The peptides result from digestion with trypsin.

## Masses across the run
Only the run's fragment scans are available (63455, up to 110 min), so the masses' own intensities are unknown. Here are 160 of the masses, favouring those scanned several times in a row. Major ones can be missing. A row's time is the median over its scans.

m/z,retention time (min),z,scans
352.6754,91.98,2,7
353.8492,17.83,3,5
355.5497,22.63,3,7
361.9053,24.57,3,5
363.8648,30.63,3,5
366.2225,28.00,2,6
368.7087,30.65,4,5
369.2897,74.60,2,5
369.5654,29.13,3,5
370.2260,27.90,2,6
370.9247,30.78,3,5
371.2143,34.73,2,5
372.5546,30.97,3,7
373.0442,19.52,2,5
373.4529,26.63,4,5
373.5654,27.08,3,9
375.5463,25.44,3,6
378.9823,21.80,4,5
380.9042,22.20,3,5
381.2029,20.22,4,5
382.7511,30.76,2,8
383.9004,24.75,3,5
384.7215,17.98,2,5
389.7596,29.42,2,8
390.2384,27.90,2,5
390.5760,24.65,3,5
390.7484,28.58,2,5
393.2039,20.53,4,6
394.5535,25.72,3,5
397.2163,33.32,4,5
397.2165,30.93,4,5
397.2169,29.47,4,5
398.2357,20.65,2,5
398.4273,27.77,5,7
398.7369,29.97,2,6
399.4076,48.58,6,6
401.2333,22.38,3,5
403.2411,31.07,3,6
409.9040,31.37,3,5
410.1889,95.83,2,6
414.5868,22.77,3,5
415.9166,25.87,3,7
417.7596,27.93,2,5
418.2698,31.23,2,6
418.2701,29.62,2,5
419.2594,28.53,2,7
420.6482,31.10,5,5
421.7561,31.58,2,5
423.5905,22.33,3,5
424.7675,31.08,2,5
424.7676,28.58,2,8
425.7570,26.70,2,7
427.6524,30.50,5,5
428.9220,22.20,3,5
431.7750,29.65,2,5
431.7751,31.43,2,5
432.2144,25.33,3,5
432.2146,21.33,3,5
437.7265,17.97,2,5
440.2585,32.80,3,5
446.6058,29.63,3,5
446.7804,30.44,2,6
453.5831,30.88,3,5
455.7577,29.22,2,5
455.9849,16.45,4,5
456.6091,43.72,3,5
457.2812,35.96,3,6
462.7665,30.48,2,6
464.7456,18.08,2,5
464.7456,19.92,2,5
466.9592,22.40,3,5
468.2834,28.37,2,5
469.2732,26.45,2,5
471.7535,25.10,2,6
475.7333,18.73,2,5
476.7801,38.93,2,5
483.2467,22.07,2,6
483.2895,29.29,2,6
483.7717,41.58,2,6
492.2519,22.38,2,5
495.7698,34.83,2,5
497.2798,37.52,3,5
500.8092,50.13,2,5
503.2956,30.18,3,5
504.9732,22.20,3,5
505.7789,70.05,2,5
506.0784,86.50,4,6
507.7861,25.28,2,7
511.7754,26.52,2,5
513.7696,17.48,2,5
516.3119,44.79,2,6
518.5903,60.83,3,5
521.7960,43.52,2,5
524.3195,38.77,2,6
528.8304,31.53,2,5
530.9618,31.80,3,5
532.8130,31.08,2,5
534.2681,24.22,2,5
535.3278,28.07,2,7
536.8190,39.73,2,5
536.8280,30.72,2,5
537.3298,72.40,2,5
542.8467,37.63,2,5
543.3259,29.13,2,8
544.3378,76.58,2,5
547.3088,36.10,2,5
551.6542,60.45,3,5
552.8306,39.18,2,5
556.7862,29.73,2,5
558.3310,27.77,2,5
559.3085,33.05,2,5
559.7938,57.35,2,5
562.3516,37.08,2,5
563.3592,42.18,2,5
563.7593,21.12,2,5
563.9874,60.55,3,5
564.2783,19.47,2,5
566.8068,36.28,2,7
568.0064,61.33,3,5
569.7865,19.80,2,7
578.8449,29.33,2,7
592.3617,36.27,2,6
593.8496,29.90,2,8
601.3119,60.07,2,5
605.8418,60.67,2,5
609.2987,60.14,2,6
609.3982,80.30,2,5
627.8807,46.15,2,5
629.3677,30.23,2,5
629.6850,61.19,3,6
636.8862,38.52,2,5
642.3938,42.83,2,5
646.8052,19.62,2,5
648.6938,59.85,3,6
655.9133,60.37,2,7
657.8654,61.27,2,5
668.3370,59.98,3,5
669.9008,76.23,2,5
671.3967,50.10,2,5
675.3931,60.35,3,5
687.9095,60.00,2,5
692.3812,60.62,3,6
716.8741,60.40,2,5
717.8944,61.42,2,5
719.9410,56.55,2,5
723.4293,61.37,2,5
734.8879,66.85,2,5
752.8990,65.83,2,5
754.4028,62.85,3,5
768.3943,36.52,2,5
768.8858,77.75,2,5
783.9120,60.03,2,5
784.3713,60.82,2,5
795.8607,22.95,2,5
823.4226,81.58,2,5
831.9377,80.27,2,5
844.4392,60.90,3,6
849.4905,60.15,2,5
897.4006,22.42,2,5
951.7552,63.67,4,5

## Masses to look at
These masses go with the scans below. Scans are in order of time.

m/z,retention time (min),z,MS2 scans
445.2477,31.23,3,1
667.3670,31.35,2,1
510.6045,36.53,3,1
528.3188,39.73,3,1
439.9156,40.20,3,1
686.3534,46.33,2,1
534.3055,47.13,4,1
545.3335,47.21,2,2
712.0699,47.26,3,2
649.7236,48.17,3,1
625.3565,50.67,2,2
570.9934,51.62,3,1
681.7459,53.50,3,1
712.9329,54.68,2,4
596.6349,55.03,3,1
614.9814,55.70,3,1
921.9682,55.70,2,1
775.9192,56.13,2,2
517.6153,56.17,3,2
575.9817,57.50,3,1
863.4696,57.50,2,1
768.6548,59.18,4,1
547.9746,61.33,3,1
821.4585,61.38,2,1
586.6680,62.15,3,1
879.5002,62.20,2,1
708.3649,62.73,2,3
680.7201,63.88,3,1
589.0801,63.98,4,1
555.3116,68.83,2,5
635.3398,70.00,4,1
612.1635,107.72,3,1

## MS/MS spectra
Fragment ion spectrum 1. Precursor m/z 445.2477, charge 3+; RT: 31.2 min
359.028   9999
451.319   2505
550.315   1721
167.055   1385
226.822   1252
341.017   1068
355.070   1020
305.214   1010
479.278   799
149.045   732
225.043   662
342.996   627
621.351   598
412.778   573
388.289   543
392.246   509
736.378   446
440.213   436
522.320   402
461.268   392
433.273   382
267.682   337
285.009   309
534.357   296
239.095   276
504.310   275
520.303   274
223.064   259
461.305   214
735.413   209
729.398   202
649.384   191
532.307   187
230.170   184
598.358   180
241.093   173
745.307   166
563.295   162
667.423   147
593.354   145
Ions assigned: 305.214 is tag ion, 392.246 is b1, 451.319 is y1, 461.268 is b2-H2O, 479.278 is b2, 522.320 is a3, 532.307 is b3-H2O, 534.357 is y2-CH4SO, 550.315 is b3, 593.354 is a4, 598.358 is y2, 621.351 is b4, 649.384 is y3-CH4SO, 736.378 is b5
Rank 1: [+304.2071]-SSAADM[+15.9949]K[+304.2071]
Confidence: 99%

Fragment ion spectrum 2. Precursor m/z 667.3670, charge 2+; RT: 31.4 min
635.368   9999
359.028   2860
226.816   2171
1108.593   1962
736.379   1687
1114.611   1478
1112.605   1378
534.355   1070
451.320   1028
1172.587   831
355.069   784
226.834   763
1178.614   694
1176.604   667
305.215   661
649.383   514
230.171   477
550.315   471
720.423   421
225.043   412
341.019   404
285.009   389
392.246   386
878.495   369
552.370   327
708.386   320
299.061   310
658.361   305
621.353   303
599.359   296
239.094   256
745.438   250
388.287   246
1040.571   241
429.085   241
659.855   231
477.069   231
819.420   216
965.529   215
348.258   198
Same neutral mass as scan 1, in a different charge state and at about the same time. Shared peaks include that scan's b1, b3, b4, b5 and y1.
Ions assigned: 305.215 is tag ion, 392.246 is b1, 451.320 is y1, 534.355 is y2-CH4SO, 550.315 is b3, 621.353 is b4, 635.368 is parent-CH4SO²⁺, 649.383 is y3-CH4SO, 658.361 is parent-H2O²⁺, 708.386 is a5, 720.423 is y4-CH4SO, 736.379 is b5, 819.420 is b6-CH4SO, 878.495 is y6-CH4SO
Rank 1: [+304.2071]-SSAADM[+15.9949]K[+304.2071]
Confidence: 90%

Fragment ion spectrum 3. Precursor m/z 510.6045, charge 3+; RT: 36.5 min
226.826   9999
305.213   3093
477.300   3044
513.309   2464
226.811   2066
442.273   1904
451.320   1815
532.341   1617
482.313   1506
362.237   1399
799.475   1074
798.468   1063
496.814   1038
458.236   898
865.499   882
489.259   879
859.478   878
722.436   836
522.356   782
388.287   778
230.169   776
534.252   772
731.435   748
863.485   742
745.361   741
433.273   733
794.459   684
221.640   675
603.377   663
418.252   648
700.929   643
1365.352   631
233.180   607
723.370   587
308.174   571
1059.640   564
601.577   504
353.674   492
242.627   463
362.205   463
Ions assigned: none made
Rank 1: unidentified

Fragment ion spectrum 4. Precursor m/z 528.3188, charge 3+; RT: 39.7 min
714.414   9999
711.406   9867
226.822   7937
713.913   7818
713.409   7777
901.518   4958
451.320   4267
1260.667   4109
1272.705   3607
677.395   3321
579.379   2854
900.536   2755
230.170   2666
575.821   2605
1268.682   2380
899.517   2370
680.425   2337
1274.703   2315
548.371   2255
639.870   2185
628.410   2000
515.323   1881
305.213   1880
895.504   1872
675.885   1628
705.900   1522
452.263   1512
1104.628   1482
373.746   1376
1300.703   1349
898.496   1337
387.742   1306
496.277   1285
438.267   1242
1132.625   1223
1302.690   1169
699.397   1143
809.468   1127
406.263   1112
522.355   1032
Ions assigned: 305.213 is tag ion, 387.742 is b4²⁺, 451.320 is y1, 452.263 is b5²⁺, 515.323 is b2-NH3, 522.355 is y2, 579.379 is y3, 628.410 is b3-NH3, 680.425 is y4, 809.468 is y5, 1104.628 is y8-H2O, 1132.625 is b8
Rank 1: [+304.2071]-RALEETGAK[+304.2071]
Confidence: 90%

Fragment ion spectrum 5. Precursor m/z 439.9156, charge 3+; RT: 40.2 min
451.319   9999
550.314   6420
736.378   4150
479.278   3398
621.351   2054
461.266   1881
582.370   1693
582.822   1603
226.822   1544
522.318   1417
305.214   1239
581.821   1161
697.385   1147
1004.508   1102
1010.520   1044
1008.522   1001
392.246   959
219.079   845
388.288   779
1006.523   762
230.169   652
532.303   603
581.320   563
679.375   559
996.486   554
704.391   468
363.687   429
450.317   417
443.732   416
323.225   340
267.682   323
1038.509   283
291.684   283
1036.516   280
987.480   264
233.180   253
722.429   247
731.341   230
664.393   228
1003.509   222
Compared with scan 2, this peptide measures about 15.99 Da lighter. Shared peaks include that scan's b1, b3, b4, b5 and y1.
Ions assigned: 291.684 is y2²⁺, 305.214 is tag ion, 392.246 is b1, 451.319 is y1, 461.266 is b2-H2O, 479.278 is b2, 522.318 is a3, 532.303 is b3-H2O, 550.314 is b3, 621.351 is b4, 679.375 is y3-H2O, 697.385 is y3, 736.378 is b5
Rank 1: [+304.2071]-SSAADMK[+304.2071]
Confidence: 99%

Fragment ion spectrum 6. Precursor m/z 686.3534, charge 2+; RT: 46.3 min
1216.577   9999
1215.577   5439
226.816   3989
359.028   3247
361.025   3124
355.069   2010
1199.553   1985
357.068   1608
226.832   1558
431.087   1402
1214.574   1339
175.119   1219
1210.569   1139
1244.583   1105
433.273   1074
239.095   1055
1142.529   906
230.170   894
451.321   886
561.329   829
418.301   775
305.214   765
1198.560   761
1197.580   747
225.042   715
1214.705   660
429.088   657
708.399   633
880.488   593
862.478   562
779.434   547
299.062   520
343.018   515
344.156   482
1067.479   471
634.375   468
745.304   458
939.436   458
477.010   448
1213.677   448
Ions assigned: 175.119 is y1, 305.214 is tag ion, 344.156 is y3-NH3, 433.273 is b1, 561.329 is b2, 708.399 is b3, 779.434 is b4, 862.478 is b5-H2O, 880.488 is b5, 939.436 is y8, 1197.580 is b8
Rank 1: [+304.2071]-QQFATMGER
Confidence: 90%

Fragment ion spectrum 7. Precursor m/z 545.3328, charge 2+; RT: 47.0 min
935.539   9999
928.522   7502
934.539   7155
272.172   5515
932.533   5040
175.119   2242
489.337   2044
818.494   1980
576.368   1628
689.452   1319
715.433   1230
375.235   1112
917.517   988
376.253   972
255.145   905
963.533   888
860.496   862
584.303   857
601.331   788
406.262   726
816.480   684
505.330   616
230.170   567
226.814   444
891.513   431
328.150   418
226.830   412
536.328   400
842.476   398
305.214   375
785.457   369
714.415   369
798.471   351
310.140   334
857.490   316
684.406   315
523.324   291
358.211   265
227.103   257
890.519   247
Ions assigned: 175.119 is y1, 255.145 is y2-NH3, 272.172 is y2, 305.214 is tag ion, 406.262 is b1, 505.330 is b2, 536.328 is parent-H2O²⁺, 576.368 is b3, 684.406 is y6, 689.452 is b4, 818.494 is b5
Rank 1: [+304.2071]-TVALEPR
Confidence: 90%

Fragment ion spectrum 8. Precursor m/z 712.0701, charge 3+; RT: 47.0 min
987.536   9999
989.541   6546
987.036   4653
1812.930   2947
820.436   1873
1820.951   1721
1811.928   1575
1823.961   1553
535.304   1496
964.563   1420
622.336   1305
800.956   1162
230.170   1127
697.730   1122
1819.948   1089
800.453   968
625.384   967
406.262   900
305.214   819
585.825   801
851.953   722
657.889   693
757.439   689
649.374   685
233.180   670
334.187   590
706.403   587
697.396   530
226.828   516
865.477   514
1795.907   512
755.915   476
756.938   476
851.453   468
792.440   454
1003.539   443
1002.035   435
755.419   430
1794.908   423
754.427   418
Ions assigned: 305.214 is tag ion, 406.262 is b1, 535.304 is b2, 585.825 is b8²⁺, 622.336 is b3, 625.384 is y3, 649.374 is y9-NH3²⁺, 657.889 is y9²⁺, 754.427 is y4, 755.419 is b11²⁺, 755.915 is b11²⁺ M+1, 756.938 is y11²⁺, 757.439 is y11²⁺ M+1, 792.440 is a5, 800.453 is y12²⁺, 800.956 is y12²⁺ M+1, 820.436 is b5, 964.563 is y6
Rank 1: [+304.2071]-TESPTPPRPLESSK[+304.2071]
Confidence: 99%

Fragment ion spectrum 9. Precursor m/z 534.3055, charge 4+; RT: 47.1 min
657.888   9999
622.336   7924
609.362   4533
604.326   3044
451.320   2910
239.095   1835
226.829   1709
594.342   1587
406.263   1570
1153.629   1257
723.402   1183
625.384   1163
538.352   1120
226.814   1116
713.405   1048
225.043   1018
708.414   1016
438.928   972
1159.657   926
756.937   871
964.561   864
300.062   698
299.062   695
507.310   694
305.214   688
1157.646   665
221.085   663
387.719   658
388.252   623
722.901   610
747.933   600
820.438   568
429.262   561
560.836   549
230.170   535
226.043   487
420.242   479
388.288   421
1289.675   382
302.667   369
The same neutral mass as scan 8, at another charge and at about the same time. Shared peaks include scan 8's b1, b3, b5, y3, y6, y9²⁺ and y11²⁺.
Ions assigned: 305.214 is tag ion, 406.263 is b1, 438.928 is y9³⁺, 451.320 is y1, 507.310 is a2, 538.352 is y2, 560.836 is y7²⁺, 594.342 is a3, 604.326 is b3-H2O, 609.362 is y8²⁺, 622.336 is b3, 625.384 is y3, 657.888 is y9²⁺, 708.414 is y10²⁺, 747.933 is y11-H2O²⁺, 756.937 is y11²⁺, 820.438 is b5, 964.561 is y6
Rank 1: [+304.2071]-TESPTPPRPLESSK[+304.2071]
Confidence: 99%

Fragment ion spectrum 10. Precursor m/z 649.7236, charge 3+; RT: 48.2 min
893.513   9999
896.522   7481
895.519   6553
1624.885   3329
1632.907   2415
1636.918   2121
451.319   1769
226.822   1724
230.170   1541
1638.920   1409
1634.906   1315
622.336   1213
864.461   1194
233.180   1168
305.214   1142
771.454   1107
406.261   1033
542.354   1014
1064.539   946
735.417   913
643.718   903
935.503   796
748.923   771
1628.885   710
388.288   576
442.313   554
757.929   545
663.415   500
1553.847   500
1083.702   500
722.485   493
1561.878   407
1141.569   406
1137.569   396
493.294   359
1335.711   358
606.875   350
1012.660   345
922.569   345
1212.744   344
Ions assigned: 305.214 is tag ion, 406.261 is b1, 442.313 is y2²⁺, 451.319 is y1, 493.294 is b2, 542.354 is y4²⁺, 606.875 is y5²⁺, 622.336 is b3, 643.718 is parent-H2O³⁺, 663.415 is y6²⁺, 735.417 is b4, 748.923 is b8²⁺, 771.454 is y8²⁺, 864.461 is b5, 935.503 is b6, 1012.660 is y3, 1064.539 is b7, 1083.702 is y4, 1212.744 is y5
Rank 1: [+304.2071]-TSELEAEK[+304.2071]K[+304.2071]
Confidence: 99%

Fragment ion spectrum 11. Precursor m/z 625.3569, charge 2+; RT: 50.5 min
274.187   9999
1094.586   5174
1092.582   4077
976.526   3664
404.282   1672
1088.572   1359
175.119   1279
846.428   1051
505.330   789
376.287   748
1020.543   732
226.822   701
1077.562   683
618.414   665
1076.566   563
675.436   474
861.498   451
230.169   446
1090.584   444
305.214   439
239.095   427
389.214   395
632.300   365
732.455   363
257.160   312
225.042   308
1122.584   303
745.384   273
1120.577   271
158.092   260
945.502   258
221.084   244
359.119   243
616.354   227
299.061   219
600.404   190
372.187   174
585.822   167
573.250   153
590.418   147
Ions assigned: 158.092 is y1-NH3, 175.119 is y1, 257.160 is y2-NH3, 274.187 is y2, 305.214 is tag ion, 359.119 is int. GGED, 372.187 is y3-NH3, 376.287 is a1, 389.214 is y3, 404.282 is b1, 505.330 is b2, 590.418 is a3, 600.404 is b3-H2O, 616.354 is parent-H2O²⁺, 618.414 is b3, 632.300 is y6, 675.436 is b4, 732.455 is b5, 745.384 is y7, 846.428 is y8, 861.498 is b6, 976.526 is b7
Rank 1: [+304.2071]-VTLGGEDVR
Confidence: 99%

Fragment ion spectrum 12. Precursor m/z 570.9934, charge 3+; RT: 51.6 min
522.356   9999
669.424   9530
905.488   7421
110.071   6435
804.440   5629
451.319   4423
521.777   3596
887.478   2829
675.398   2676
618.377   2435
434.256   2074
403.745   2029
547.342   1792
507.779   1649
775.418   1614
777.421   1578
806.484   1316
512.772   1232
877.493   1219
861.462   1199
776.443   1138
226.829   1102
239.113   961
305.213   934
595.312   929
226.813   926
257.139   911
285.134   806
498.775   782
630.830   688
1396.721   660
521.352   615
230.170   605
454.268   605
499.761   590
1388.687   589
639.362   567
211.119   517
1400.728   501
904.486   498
Ions assigned: 110.071 is H immonium, 211.119 is int. TH-CO, 239.113 is int. TH, 257.139 is int. HF-CO, 285.134 is int. HF, 305.213 is tag ion, 403.745 is y4²⁺, 434.256 is b1, 451.319 is y1, 454.268 is y5²⁺, 512.772 is b7-H2O²⁺, 521.777 is b7²⁺, 522.356 is y2, 547.342 is b2, 595.312 is b8²⁺, 618.377 is b3, 630.830 is b9²⁺, 639.362 is y9²⁺, 669.424 is y3, 675.398 is b4, 776.443 is a5, 804.440 is b5, 806.484 is y4, 877.493 is a6, 887.478 is b6-H2O, 905.488 is b6
Rank 1: [+304.2071]-EIAGETHFAK[+304.2071]
Confidence: 99%

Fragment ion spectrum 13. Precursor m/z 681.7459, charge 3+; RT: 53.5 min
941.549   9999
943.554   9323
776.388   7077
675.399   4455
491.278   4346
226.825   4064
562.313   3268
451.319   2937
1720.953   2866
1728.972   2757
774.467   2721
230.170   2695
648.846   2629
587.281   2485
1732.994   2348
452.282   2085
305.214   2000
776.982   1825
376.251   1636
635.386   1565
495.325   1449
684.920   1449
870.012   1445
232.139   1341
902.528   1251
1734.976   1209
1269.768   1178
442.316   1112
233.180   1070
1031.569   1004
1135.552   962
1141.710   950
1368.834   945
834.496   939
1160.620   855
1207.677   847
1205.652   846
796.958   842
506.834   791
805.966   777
Ions assigned: 305.214 is tag ion, 376.251 is b1, 442.316 is y2²⁺, 451.319 is y1, 491.278 is b2, 506.834 is y3²⁺, 562.313 is b3, 635.386 is y5²⁺, 675.399 is b4, 684.920 is y6²⁺, 774.467 is b5, 776.982 is y8²⁺, 796.958 is b9²⁺, 834.496 is y9²⁺, 902.528 is b6, 1031.569 is b7, 1141.710 is y4, 1160.620 is b8, 1269.768 is y5, 1368.834 is y6
Rank 1: [+304.2071]-ADAIVQEEK[+304.2071]K[+304.2071]
Confidence: 99%

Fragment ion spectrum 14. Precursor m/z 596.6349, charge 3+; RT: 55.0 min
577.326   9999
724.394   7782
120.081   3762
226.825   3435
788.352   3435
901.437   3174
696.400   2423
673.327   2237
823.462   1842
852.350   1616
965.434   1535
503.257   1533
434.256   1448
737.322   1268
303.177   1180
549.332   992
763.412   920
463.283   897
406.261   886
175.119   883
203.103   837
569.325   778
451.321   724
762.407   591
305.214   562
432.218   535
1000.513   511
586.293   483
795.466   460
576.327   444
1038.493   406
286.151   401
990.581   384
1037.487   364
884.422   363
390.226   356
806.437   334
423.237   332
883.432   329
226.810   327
Ions assigned: 120.081 is F immonium, 175.119 is y1, 286.151 is y2-NH3, 303.177 is y2, 305.214 is tag ion, 406.261 is b1, 432.218 is y3, 463.283 is b2, 503.257 is y4, 549.332 is a3, 577.326 is b3, 586.293 is y5-CH4SO, 673.327 is y6-CH4SO, 696.400 is a4, 724.394 is b4, 737.322 is y6, 788.352 is y7-CH4SO, 795.466 is a5, 806.437 is b5-NH3, 823.462 is b5, 852.350 is y7, 901.437 is y8-CH4SO, 965.434 is y8
Rank 1: [+304.2071]-TGNFVIDSM[+15.9949]AEQR
Confidence: 99%

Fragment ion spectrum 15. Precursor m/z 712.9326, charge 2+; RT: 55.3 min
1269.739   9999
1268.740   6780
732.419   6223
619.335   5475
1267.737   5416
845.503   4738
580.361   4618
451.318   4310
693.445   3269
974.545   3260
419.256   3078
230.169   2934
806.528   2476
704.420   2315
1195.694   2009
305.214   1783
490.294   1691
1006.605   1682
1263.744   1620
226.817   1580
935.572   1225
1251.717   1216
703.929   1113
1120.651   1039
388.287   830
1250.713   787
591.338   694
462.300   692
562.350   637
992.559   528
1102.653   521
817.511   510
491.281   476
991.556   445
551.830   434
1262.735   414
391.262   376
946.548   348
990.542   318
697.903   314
Ions assigned: 305.214 is tag ion, 391.262 is a1, 419.256 is b1, 451.318 is y1, 462.300 is a2, 490.294 is b2, 562.350 is y2-H2O, 580.361 is y2, 591.338 is a3, 619.335 is b3, 693.445 is y3, 703.929 is parent-H2O²⁺, 704.420 is parent-NH3²⁺, 732.419 is b4, 806.528 is y4, 817.511 is a5, 845.503 is b5, 935.572 is y5, 946.548 is a6, 974.545 is b6, 1006.605 is y6
Rank 1: [+304.2071]-NAELIEK[+304.2071]
Confidence: 99%

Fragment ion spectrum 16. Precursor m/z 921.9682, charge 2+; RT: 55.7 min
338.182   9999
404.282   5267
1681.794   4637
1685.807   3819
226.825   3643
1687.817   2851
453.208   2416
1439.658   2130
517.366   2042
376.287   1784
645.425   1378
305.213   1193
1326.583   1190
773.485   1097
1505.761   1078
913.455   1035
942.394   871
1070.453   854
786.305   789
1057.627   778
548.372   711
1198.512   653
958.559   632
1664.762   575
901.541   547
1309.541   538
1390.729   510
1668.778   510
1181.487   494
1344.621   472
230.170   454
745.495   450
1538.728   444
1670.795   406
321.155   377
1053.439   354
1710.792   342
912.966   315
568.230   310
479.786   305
Ions assigned: 305.213 is tag ion, 321.155 is y2-NH3, 338.182 is y2, 376.287 is a1, 404.282 is b1, 453.208 is y3, 517.366 is b2, 568.230 is y4, 645.425 is b3, 773.485 is b4, 786.305 is y6, 901.541 is b5, 912.966 is parent-H2O²⁺, 913.455 is parent-NH3²⁺, 942.394 is y8, 958.559 is b6, 1053.439 is y9-NH3, 1057.627 is b7, 1070.453 is y9, 1181.487 is y10-NH3, 1198.512 is y10, 1309.541 is y11-NH3, 1326.583 is y11, 1390.729 is b10, 1439.658 is y12, 1505.761 is b11
Rank 1: [+304.2071]-VIQQQGVSMDDYR
Confidence: 99%

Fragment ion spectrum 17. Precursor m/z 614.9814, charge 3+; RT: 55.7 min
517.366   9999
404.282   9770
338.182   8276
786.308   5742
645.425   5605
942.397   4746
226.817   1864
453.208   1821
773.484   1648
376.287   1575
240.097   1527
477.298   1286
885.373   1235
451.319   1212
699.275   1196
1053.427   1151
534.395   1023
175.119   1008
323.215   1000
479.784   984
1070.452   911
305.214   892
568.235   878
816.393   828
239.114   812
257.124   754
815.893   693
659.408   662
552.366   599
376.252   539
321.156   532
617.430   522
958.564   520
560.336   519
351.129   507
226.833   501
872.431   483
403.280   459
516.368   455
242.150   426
Same neutral mass as scan 16, in a different charge state and at about the same time. Shared peaks include scan 16's b4, b6, y2, y3, y4, y6, y8 and y9.
Ions assigned: 175.119 is y1, 242.150 is int. IQ, 257.124 is int. QQ, 305.214 is tag ion, 321.156 is y2-NH3, 338.182 is y2, 376.287 is a1, 404.282 is b1, 453.208 is y3, 517.366 is b2, 568.235 is y4, 617.430 is a3, 645.425 is b3, 699.275 is y5, 773.484 is b4, 786.308 is y6, 885.373 is y7, 942.397 is y8, 958.564 is b6, 1053.427 is y9-NH3, 1070.452 is y9
Rank 1: [+304.2071]-VIQQQGVSMDDYR
Confidence: 99%

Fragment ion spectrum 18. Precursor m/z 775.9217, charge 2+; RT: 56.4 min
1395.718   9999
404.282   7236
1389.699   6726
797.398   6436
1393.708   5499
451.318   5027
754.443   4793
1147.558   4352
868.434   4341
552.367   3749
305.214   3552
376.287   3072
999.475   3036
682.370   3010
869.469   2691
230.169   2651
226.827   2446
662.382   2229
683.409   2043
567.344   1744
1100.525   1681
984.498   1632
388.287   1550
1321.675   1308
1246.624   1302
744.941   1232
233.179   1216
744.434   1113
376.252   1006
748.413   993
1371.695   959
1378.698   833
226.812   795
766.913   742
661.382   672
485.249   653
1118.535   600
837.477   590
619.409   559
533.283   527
Ions assigned: 305.214 is tag ion, 376.287 is a1, 404.282 is b1, 451.318 is y1, 552.367 is y2, 567.344 is b2, 682.370 is b3, 683.409 is y3, 754.443 is y4, 766.913 is parent-H2O²⁺, 797.398 is b4, 868.434 is b5, 869.469 is y5, 984.498 is y6, 999.475 is b6, 1100.525 is b7, 1147.558 is y7
Rank 1: [+304.2071]-VYDDAMTK[+304.2071]
Confidence: 99%

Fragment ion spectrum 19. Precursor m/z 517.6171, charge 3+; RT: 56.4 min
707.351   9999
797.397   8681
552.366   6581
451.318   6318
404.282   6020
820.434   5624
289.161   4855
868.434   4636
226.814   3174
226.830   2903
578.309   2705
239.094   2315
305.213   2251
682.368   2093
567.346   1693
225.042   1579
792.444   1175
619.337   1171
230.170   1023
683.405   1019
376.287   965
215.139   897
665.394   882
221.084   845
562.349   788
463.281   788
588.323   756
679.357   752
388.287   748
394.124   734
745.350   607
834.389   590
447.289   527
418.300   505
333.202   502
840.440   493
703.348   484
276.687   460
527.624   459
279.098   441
The same neutral mass as scan 18, at another charge and at about the same time. Recurring here: that scan's b1, b2, b3, b4, b5, y1, y2 and y3.
Ions assigned: 276.687 is y2²⁺, 279.098 is int. YD, 305.213 is tag ion, 333.202 is y3-H2O²⁺, 376.287 is a1, 394.124 is int. YDD, 404.282 is b1, 451.318 is y1, 552.366 is y2, 567.346 is b2, 665.394 is y3-H2O, 682.368 is b3, 683.405 is y3, 797.397 is b4, 840.440 is a5, 868.434 is b5
Rank 1: [+304.2071]-VYDDAMTK[+304.2071]
Confidence: 99%

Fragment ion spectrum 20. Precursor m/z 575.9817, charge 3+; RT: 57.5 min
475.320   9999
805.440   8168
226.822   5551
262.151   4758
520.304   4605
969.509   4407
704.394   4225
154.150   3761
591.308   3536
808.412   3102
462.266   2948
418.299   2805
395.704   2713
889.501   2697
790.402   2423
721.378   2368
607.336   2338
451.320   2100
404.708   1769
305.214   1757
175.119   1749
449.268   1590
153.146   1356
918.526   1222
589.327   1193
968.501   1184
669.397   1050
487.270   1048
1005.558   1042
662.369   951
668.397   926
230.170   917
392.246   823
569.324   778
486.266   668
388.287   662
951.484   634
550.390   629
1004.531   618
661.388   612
Ions assigned: 175.119 is y1, 305.214 is tag ion, 392.246 is b1, 449.268 is b2, 462.266 is y4, 520.304 is b3, 589.327 is b4-H2O, 591.308 is y5, 607.336 is b4, 704.394 is y6, 721.378 is b5, 790.402 is b6-H2O, 805.440 is y7, 808.412 is b6, 918.526 is y8, 1004.531 is b8-H2O, 1005.558 is y9
Rank 1: [+304.2071]-SGASNSLTLESSLR
Confidence: 99%

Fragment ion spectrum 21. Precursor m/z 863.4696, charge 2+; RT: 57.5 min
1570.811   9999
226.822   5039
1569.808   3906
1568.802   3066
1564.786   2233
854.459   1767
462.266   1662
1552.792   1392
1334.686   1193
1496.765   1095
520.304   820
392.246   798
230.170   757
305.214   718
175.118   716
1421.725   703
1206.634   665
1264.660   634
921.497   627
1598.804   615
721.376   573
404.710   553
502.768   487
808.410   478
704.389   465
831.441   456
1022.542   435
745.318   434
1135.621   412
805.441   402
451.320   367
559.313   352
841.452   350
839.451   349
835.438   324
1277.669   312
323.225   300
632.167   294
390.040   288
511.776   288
The same neutral mass as scan 20, in a different charge state and at about the same time. Recurring here: that scan's b1, b3, b5, b6, y1, y4, y6 and y7.
Ions assigned: 175.118 is y1, 305.214 is tag ion, 392.246 is b1, 462.266 is y4, 520.304 is b3, 704.389 is y6, 721.376 is b5, 805.441 is y7, 808.410 is b6, 854.459 is parent-H2O²⁺, 921.497 is b7, 1022.542 is b8, 1135.621 is b9, 1206.634 is y11, 1264.660 is b10, 1277.669 is y12, 1334.686 is y13
Rank 1: [+304.2071]-SGASNSLTLESSLR
Confidence: 99%

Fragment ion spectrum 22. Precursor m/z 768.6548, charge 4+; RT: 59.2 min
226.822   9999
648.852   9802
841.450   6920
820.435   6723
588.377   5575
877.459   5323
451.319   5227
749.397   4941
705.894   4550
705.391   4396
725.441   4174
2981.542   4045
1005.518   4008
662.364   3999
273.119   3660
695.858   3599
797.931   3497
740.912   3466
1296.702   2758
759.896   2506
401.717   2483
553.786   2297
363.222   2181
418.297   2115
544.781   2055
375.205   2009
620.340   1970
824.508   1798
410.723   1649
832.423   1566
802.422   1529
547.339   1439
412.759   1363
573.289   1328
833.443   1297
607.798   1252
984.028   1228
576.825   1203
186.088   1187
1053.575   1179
Ions assigned: 186.088 is int. GQ, 273.119 is int. TGN, 363.222 is y3²⁺, 412.759 is y4²⁺, 418.297 is b1, 451.319 is y1, 547.339 is b2, 576.825 is y7²⁺, 588.377 is y2, 620.340 is y8²⁺, 648.852 is y9²⁺, 662.364 is b3, 705.391 is y10²⁺, 705.894 is y10²⁺ M+1, 725.441 is y3, 740.912 is y11²⁺, 749.397 is b4, 797.931 is y12²⁺, 802.422 is b5-H2O, 820.435 is b5, 824.508 is y4, 841.450 is y13²⁺, 877.459 is b6, 1005.518 is b7, 1053.575 is y6, 1296.702 is y9
Rank 1: [+304.2071]-IEDSAGQTGNISNAIGSVNDVHHK[+304.2071]
Confidence: 99%

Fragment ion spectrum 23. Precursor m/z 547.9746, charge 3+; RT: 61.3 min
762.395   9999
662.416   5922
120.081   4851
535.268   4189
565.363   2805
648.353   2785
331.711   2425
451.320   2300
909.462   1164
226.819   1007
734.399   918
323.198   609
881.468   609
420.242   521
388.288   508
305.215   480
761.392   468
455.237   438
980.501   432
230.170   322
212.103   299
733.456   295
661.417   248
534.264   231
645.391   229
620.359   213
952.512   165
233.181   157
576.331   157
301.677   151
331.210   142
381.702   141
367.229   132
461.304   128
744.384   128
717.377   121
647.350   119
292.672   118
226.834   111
Ions assigned: 120.081 is F immonium, 212.103 is int. PN, 305.215 is tag ion, 323.198 is y3-NH3²⁺, 331.711 is y3²⁺, 367.229 is y4²⁺, 420.242 is b1, 451.320 is y1, 535.268 is b2, 565.363 is y2, 620.359 is a3, 645.391 is y3-NH3, 648.353 is b3, 662.416 is y3, 733.456 is y4, 734.399 is a4, 744.384 is b4-H2O, 762.395 is b4, 881.468 is a5, 909.462 is b5, 952.512 is a6, 980.501 is b6
Rank 1: [+304.2071]-DDLNFAPNK[+304.2071]
Confidence: 99%

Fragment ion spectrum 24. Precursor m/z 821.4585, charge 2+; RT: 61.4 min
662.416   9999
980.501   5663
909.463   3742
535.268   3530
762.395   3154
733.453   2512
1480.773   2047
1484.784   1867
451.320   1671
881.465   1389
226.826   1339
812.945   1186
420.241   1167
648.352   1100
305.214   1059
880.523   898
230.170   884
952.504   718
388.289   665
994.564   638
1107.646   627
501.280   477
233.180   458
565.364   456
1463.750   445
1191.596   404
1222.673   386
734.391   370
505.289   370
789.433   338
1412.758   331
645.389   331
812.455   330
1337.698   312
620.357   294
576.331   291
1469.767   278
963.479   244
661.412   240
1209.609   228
Same neutral mass as scan 23, in a different charge state and at about the same time. Shared peaks include scan 23's b3, b4, b5, b6, y1, y2, y3 and y4.
Ions assigned: 305.214 is tag ion, 420.241 is b1, 451.320 is y1, 535.268 is b2, 565.364 is y2, 620.357 is a3, 645.389 is y3-NH3, 648.352 is b3, 662.416 is y3, 733.453 is y4, 762.395 is b4, 812.455 is parent-H2O²⁺, 812.945 is parent-NH3²⁺, 880.523 is y5, 881.465 is a5, 909.463 is b5, 952.504 is a6, 963.479 is b6-NH3, 980.501 is b6, 994.564 is y6, 1107.646 is y7, 1191.596 is b8, 1222.673 is y8
Rank 1: [+304.2071]-DDLNFAPNK[+304.2071]
Confidence: 99%

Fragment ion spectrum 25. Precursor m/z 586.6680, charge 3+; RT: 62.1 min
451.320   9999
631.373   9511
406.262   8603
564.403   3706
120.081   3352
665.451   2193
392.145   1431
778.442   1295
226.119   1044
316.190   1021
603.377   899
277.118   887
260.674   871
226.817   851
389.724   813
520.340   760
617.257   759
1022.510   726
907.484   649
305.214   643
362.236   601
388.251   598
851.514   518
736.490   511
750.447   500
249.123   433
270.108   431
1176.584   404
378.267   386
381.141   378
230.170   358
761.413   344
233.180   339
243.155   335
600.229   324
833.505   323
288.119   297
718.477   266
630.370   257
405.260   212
Ions assigned: 120.081 is F immonium, 226.119 is int. PQ, 249.123 is int. FE-CO, 270.108 is int. DAT-H2O, 277.118 is int. FE, 288.119 is int. DAT, 305.214 is tag ion, 378.267 is a1, 392.145 is int. FED, 406.262 is b1, 451.320 is y1, 564.403 is y2, 603.377 is a3, 617.257 is int. PQFED, 631.373 is b3, 665.451 is y3, 718.477 is y4-H2O, 736.490 is y4, 750.447 is a4, 761.413 is b4-NH3, 778.442 is b4, 833.505 is y5-H2O, 851.514 is y5, 907.484 is b5, 1022.510 is b6, 1176.584 is b8-H2O
Rank 1: [+304.2071]-TPQFEDATIK[+304.2071]
Confidence: 99%

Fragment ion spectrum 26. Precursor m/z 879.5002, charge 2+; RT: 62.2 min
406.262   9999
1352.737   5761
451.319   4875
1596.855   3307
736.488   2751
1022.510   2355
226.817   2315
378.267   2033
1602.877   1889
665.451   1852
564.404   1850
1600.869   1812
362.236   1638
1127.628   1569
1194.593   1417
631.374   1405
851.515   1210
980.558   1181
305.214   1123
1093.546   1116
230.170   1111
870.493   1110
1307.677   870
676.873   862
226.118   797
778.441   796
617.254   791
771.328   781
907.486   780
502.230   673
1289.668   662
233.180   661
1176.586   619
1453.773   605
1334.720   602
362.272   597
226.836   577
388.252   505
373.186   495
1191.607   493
Same neutral mass as scan 25, at another charge and at about the same time. The peaks in common include scan 25's b4, b5, b6, y1, y2, y3, y4 and y5.
Ions assigned: 226.118 is int. PQ, 305.214 is tag ion, 373.186 is int. PQF, 378.267 is a1, 406.262 is b1, 451.319 is y1, 502.230 is int. PQFE, 564.404 is y2, 617.254 is int. PQFED, 631.374 is b3, 665.451 is y3, 676.873 is y9²⁺, 736.488 is y4, 778.441 is b4, 851.515 is y5, 870.493 is parent-H2O²⁺, 907.486 is b5, 980.558 is y6, 1022.510 is b6, 1093.546 is b7, 1127.628 is y7, 1176.586 is b8-H2O, 1194.593 is b8, 1289.668 is b9-H2O, 1307.677 is b9, 1334.720 is y9-H2O, 1352.737 is y9
Rank 1: [+304.2071]-TPQFEDATIK[+304.2071]
Confidence: 99%

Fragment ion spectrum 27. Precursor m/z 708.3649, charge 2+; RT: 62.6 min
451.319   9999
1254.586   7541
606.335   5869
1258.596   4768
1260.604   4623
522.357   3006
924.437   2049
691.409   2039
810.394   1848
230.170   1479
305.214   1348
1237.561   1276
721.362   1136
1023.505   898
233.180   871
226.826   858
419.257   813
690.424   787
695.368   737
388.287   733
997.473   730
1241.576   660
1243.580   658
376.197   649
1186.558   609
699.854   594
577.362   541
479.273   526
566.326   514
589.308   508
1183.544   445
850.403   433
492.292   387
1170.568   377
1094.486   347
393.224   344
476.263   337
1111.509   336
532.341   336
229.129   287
Ions assigned: 229.129 is y2-NH3, 305.214 is tag ion, 376.197 is y3-NH3, 393.224 is y3, 419.257 is b1, 492.292 is y4, 566.326 is b2, 589.308 is y5-NH3, 606.335 is y5, 695.368 is b3, 699.854 is parent-NH3²⁺, 721.362 is y6, 810.394 is b4, 850.403 is y7, 924.437 is b5, 997.473 is y8, 1023.505 is b6, 1170.568 is b7
Rank 1: [+304.2071]-NFEDNVFAR
Confidence: 99%

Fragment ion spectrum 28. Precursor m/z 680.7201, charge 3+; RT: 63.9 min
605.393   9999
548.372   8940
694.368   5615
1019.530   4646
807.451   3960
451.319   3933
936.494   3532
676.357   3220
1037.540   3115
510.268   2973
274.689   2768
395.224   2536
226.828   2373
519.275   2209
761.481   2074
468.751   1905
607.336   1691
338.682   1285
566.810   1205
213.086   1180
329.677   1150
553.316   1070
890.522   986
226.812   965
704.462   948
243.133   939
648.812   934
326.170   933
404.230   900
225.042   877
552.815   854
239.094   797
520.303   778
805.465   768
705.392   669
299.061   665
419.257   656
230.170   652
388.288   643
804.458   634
Ions assigned: 243.133 is int. LE, 274.689 is y2²⁺, 419.257 is b1, 451.319 is y1, 520.303 is b2, 548.372 is y2, 605.393 is y3, 607.336 is b3, 676.357 is b4-H2O, 694.368 is b4, 704.462 is y4, 761.481 is y5, 807.451 is b5, 890.522 is y6, 936.494 is b6, 1019.530 is b7-H2O, 1037.540 is b7
Rank 1: [+304.2071]-NTSSLETIEGVGPK[+304.2071]
Confidence: 99%

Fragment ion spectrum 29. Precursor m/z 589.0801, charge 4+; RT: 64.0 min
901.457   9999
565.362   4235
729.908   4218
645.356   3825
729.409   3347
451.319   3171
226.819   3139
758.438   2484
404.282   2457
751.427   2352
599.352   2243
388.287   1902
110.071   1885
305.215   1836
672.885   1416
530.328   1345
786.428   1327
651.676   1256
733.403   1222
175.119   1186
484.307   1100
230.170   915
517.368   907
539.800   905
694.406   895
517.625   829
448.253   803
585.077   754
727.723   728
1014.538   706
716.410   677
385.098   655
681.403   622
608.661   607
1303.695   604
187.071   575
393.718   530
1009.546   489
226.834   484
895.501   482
Ions assigned: 110.071 is H immonium, 175.119 is y1, 305.215 is tag ion, 448.253 is y7²⁺, 484.307 is b3²⁺, 530.328 is y4, 599.352 is b5²⁺, 608.661 is b10³⁺, 645.356 is y5, 651.676 is b11³⁺, 672.885 is b6²⁺, 729.908 is b7²⁺, 758.438 is y6, 895.501 is y7, 1009.546 is y8
Rank 1: [+304.2071]-TEK[+304.2071]TEFNHIDEIIR
Confidence: 99%

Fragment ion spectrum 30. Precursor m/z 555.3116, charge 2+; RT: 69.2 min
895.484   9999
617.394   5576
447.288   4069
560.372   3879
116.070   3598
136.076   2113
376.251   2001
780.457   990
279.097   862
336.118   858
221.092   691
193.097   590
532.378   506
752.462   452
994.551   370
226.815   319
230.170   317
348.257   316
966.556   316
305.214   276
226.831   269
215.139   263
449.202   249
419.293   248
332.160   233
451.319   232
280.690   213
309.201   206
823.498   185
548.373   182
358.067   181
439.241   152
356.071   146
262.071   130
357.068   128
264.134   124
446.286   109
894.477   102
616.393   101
Ions assigned: 116.070 is y1, 136.076 is Y immonium, 193.097 is int. GY-CO, 215.139 is y2, 221.092 is int. GY, 279.097 is int. YD, 305.214 is tag ion, 336.118 is int. GYD, 348.257 is a1, 376.251 is b1, 419.293 is a2, 447.288 is b2, 449.202 is int. LGYD, 532.378 is a3, 560.372 is b3, 617.394 is b4, 752.462 is a5, 780.457 is b5, 895.484 is b6, 966.556 is a7, 994.551 is b7
Rank 1: [+304.2071]-AALGYDVP
Confidence: 99%

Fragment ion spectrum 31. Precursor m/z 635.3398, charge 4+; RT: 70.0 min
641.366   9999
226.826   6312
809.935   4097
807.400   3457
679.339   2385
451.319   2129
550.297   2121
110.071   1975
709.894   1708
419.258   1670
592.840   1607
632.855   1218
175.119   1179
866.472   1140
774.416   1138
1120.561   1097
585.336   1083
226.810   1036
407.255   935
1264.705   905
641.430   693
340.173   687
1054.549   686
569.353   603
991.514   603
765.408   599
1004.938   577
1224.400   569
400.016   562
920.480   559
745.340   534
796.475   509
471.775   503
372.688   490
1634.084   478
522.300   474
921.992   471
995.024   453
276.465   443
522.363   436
Ions assigned: 110.071 is H immonium, 175.119 is y1, 407.255 is y7²⁺, 419.258 is b1, 471.775 is y8²⁺, 522.300 is a2, 550.297 is b2, 569.353 is y5-NH3, 592.840 is y10²⁺, 632.855 is y11-NH3²⁺, 641.366 is y11²⁺, 679.339 is b3, 709.894 is y12²⁺, 765.408 is y13-H2O²⁺, 774.416 is y13²⁺, 796.475 is y7-NH3, 807.400 is b4, 809.935 is y14²⁺, 866.472 is y15²⁺, 920.480 is b5, 921.992 is y16-NH3²⁺, 991.514 is b6, 995.024 is y17²⁺, 1120.561 is b7, 1264.705 is y11-NH3
Rank 1: [+304.2071]-NMEQIAEHPLEENLAALRR
Confidence: 99%

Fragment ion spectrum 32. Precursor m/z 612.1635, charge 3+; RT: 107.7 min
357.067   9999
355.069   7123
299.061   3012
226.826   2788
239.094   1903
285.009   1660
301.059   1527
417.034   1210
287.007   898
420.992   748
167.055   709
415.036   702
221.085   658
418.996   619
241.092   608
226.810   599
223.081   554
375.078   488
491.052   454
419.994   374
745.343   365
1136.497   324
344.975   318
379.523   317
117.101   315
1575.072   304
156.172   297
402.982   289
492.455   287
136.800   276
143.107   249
Ions assigned: none made
Rank 1: unidentified

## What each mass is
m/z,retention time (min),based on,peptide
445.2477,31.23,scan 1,[+304.2071]-SSAADM[+15.9949]K[+304.2071]
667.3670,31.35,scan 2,[+304.2071]-SSAADM[+15.9949]K[+304.2071]
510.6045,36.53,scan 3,unknown
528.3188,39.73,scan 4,[+304.2071]-RALEETGAK[+304.2071]
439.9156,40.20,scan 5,[+304.2071]-SSAADMK[+304.2071]
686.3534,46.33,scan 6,[+304.2071]-QQFATMGER
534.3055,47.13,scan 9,[+304.2071]-TESPTPPRPLESSK[+304.2071]
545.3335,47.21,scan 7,[+304.2071]-TVALEPR
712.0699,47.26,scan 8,[+304.2071]-TESPTPPRPLESSK[+304.2071]
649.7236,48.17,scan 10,[+304.2071]-TSELEAEK[+304.2071]K[+304.2071]
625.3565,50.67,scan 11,[+304.2071]-VTLGGEDVR
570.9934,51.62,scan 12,[+304.2071]-EIAGETHFAK[+304.2071]
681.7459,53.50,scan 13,[+304.2071]-ADAIVQEEK[+304.2071]K[+304.2071]
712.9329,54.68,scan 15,[+304.2071]-NAELIEK[+304.2071]
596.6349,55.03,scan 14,[+304.2071]-TGNFVIDSM[+15.9949]AEQR
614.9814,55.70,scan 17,[+304.2071]-VIQQQGVSMDDYR
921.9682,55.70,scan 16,[+304.2071]-VIQQQGVSMDDYR
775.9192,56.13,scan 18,[+304.2071]-VYDDAMTK[+304.2071]
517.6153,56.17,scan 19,[+304.2071]-VYDDAMTK[+304.2071]
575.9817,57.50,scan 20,[+304.2071]-SGASNSLTLESSLR
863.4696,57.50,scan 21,[+304.2071]-SGASNSLTLESSLR
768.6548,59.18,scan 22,[+304.2071]-IEDSAGQTGNISNAIGSVNDVHHK[+304.2071]
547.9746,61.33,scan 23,[+304.2071]-DDLNFAPNK[+304.2071]
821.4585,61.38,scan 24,[+304.2071]-DDLNFAPNK[+304.2071]
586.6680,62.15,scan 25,[+304.2071]-TPQFEDATIK[+304.2071]
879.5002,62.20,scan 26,[+304.2071]-TPQFEDATIK[+304.2071]
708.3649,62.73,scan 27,[+304.2071]-NFEDNVFAR
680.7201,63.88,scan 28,[+304.2071]-NTSSLETIEGVGPK[+304.2071]
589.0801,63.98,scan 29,[+304.2071]-TEK[+304.2071]TEFNHIDEIIR
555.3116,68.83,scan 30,[+304.2071]-AALGYDVP
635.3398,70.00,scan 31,[+304.2071]-NMEQIAEHPLEENLAALRR
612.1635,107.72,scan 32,unknown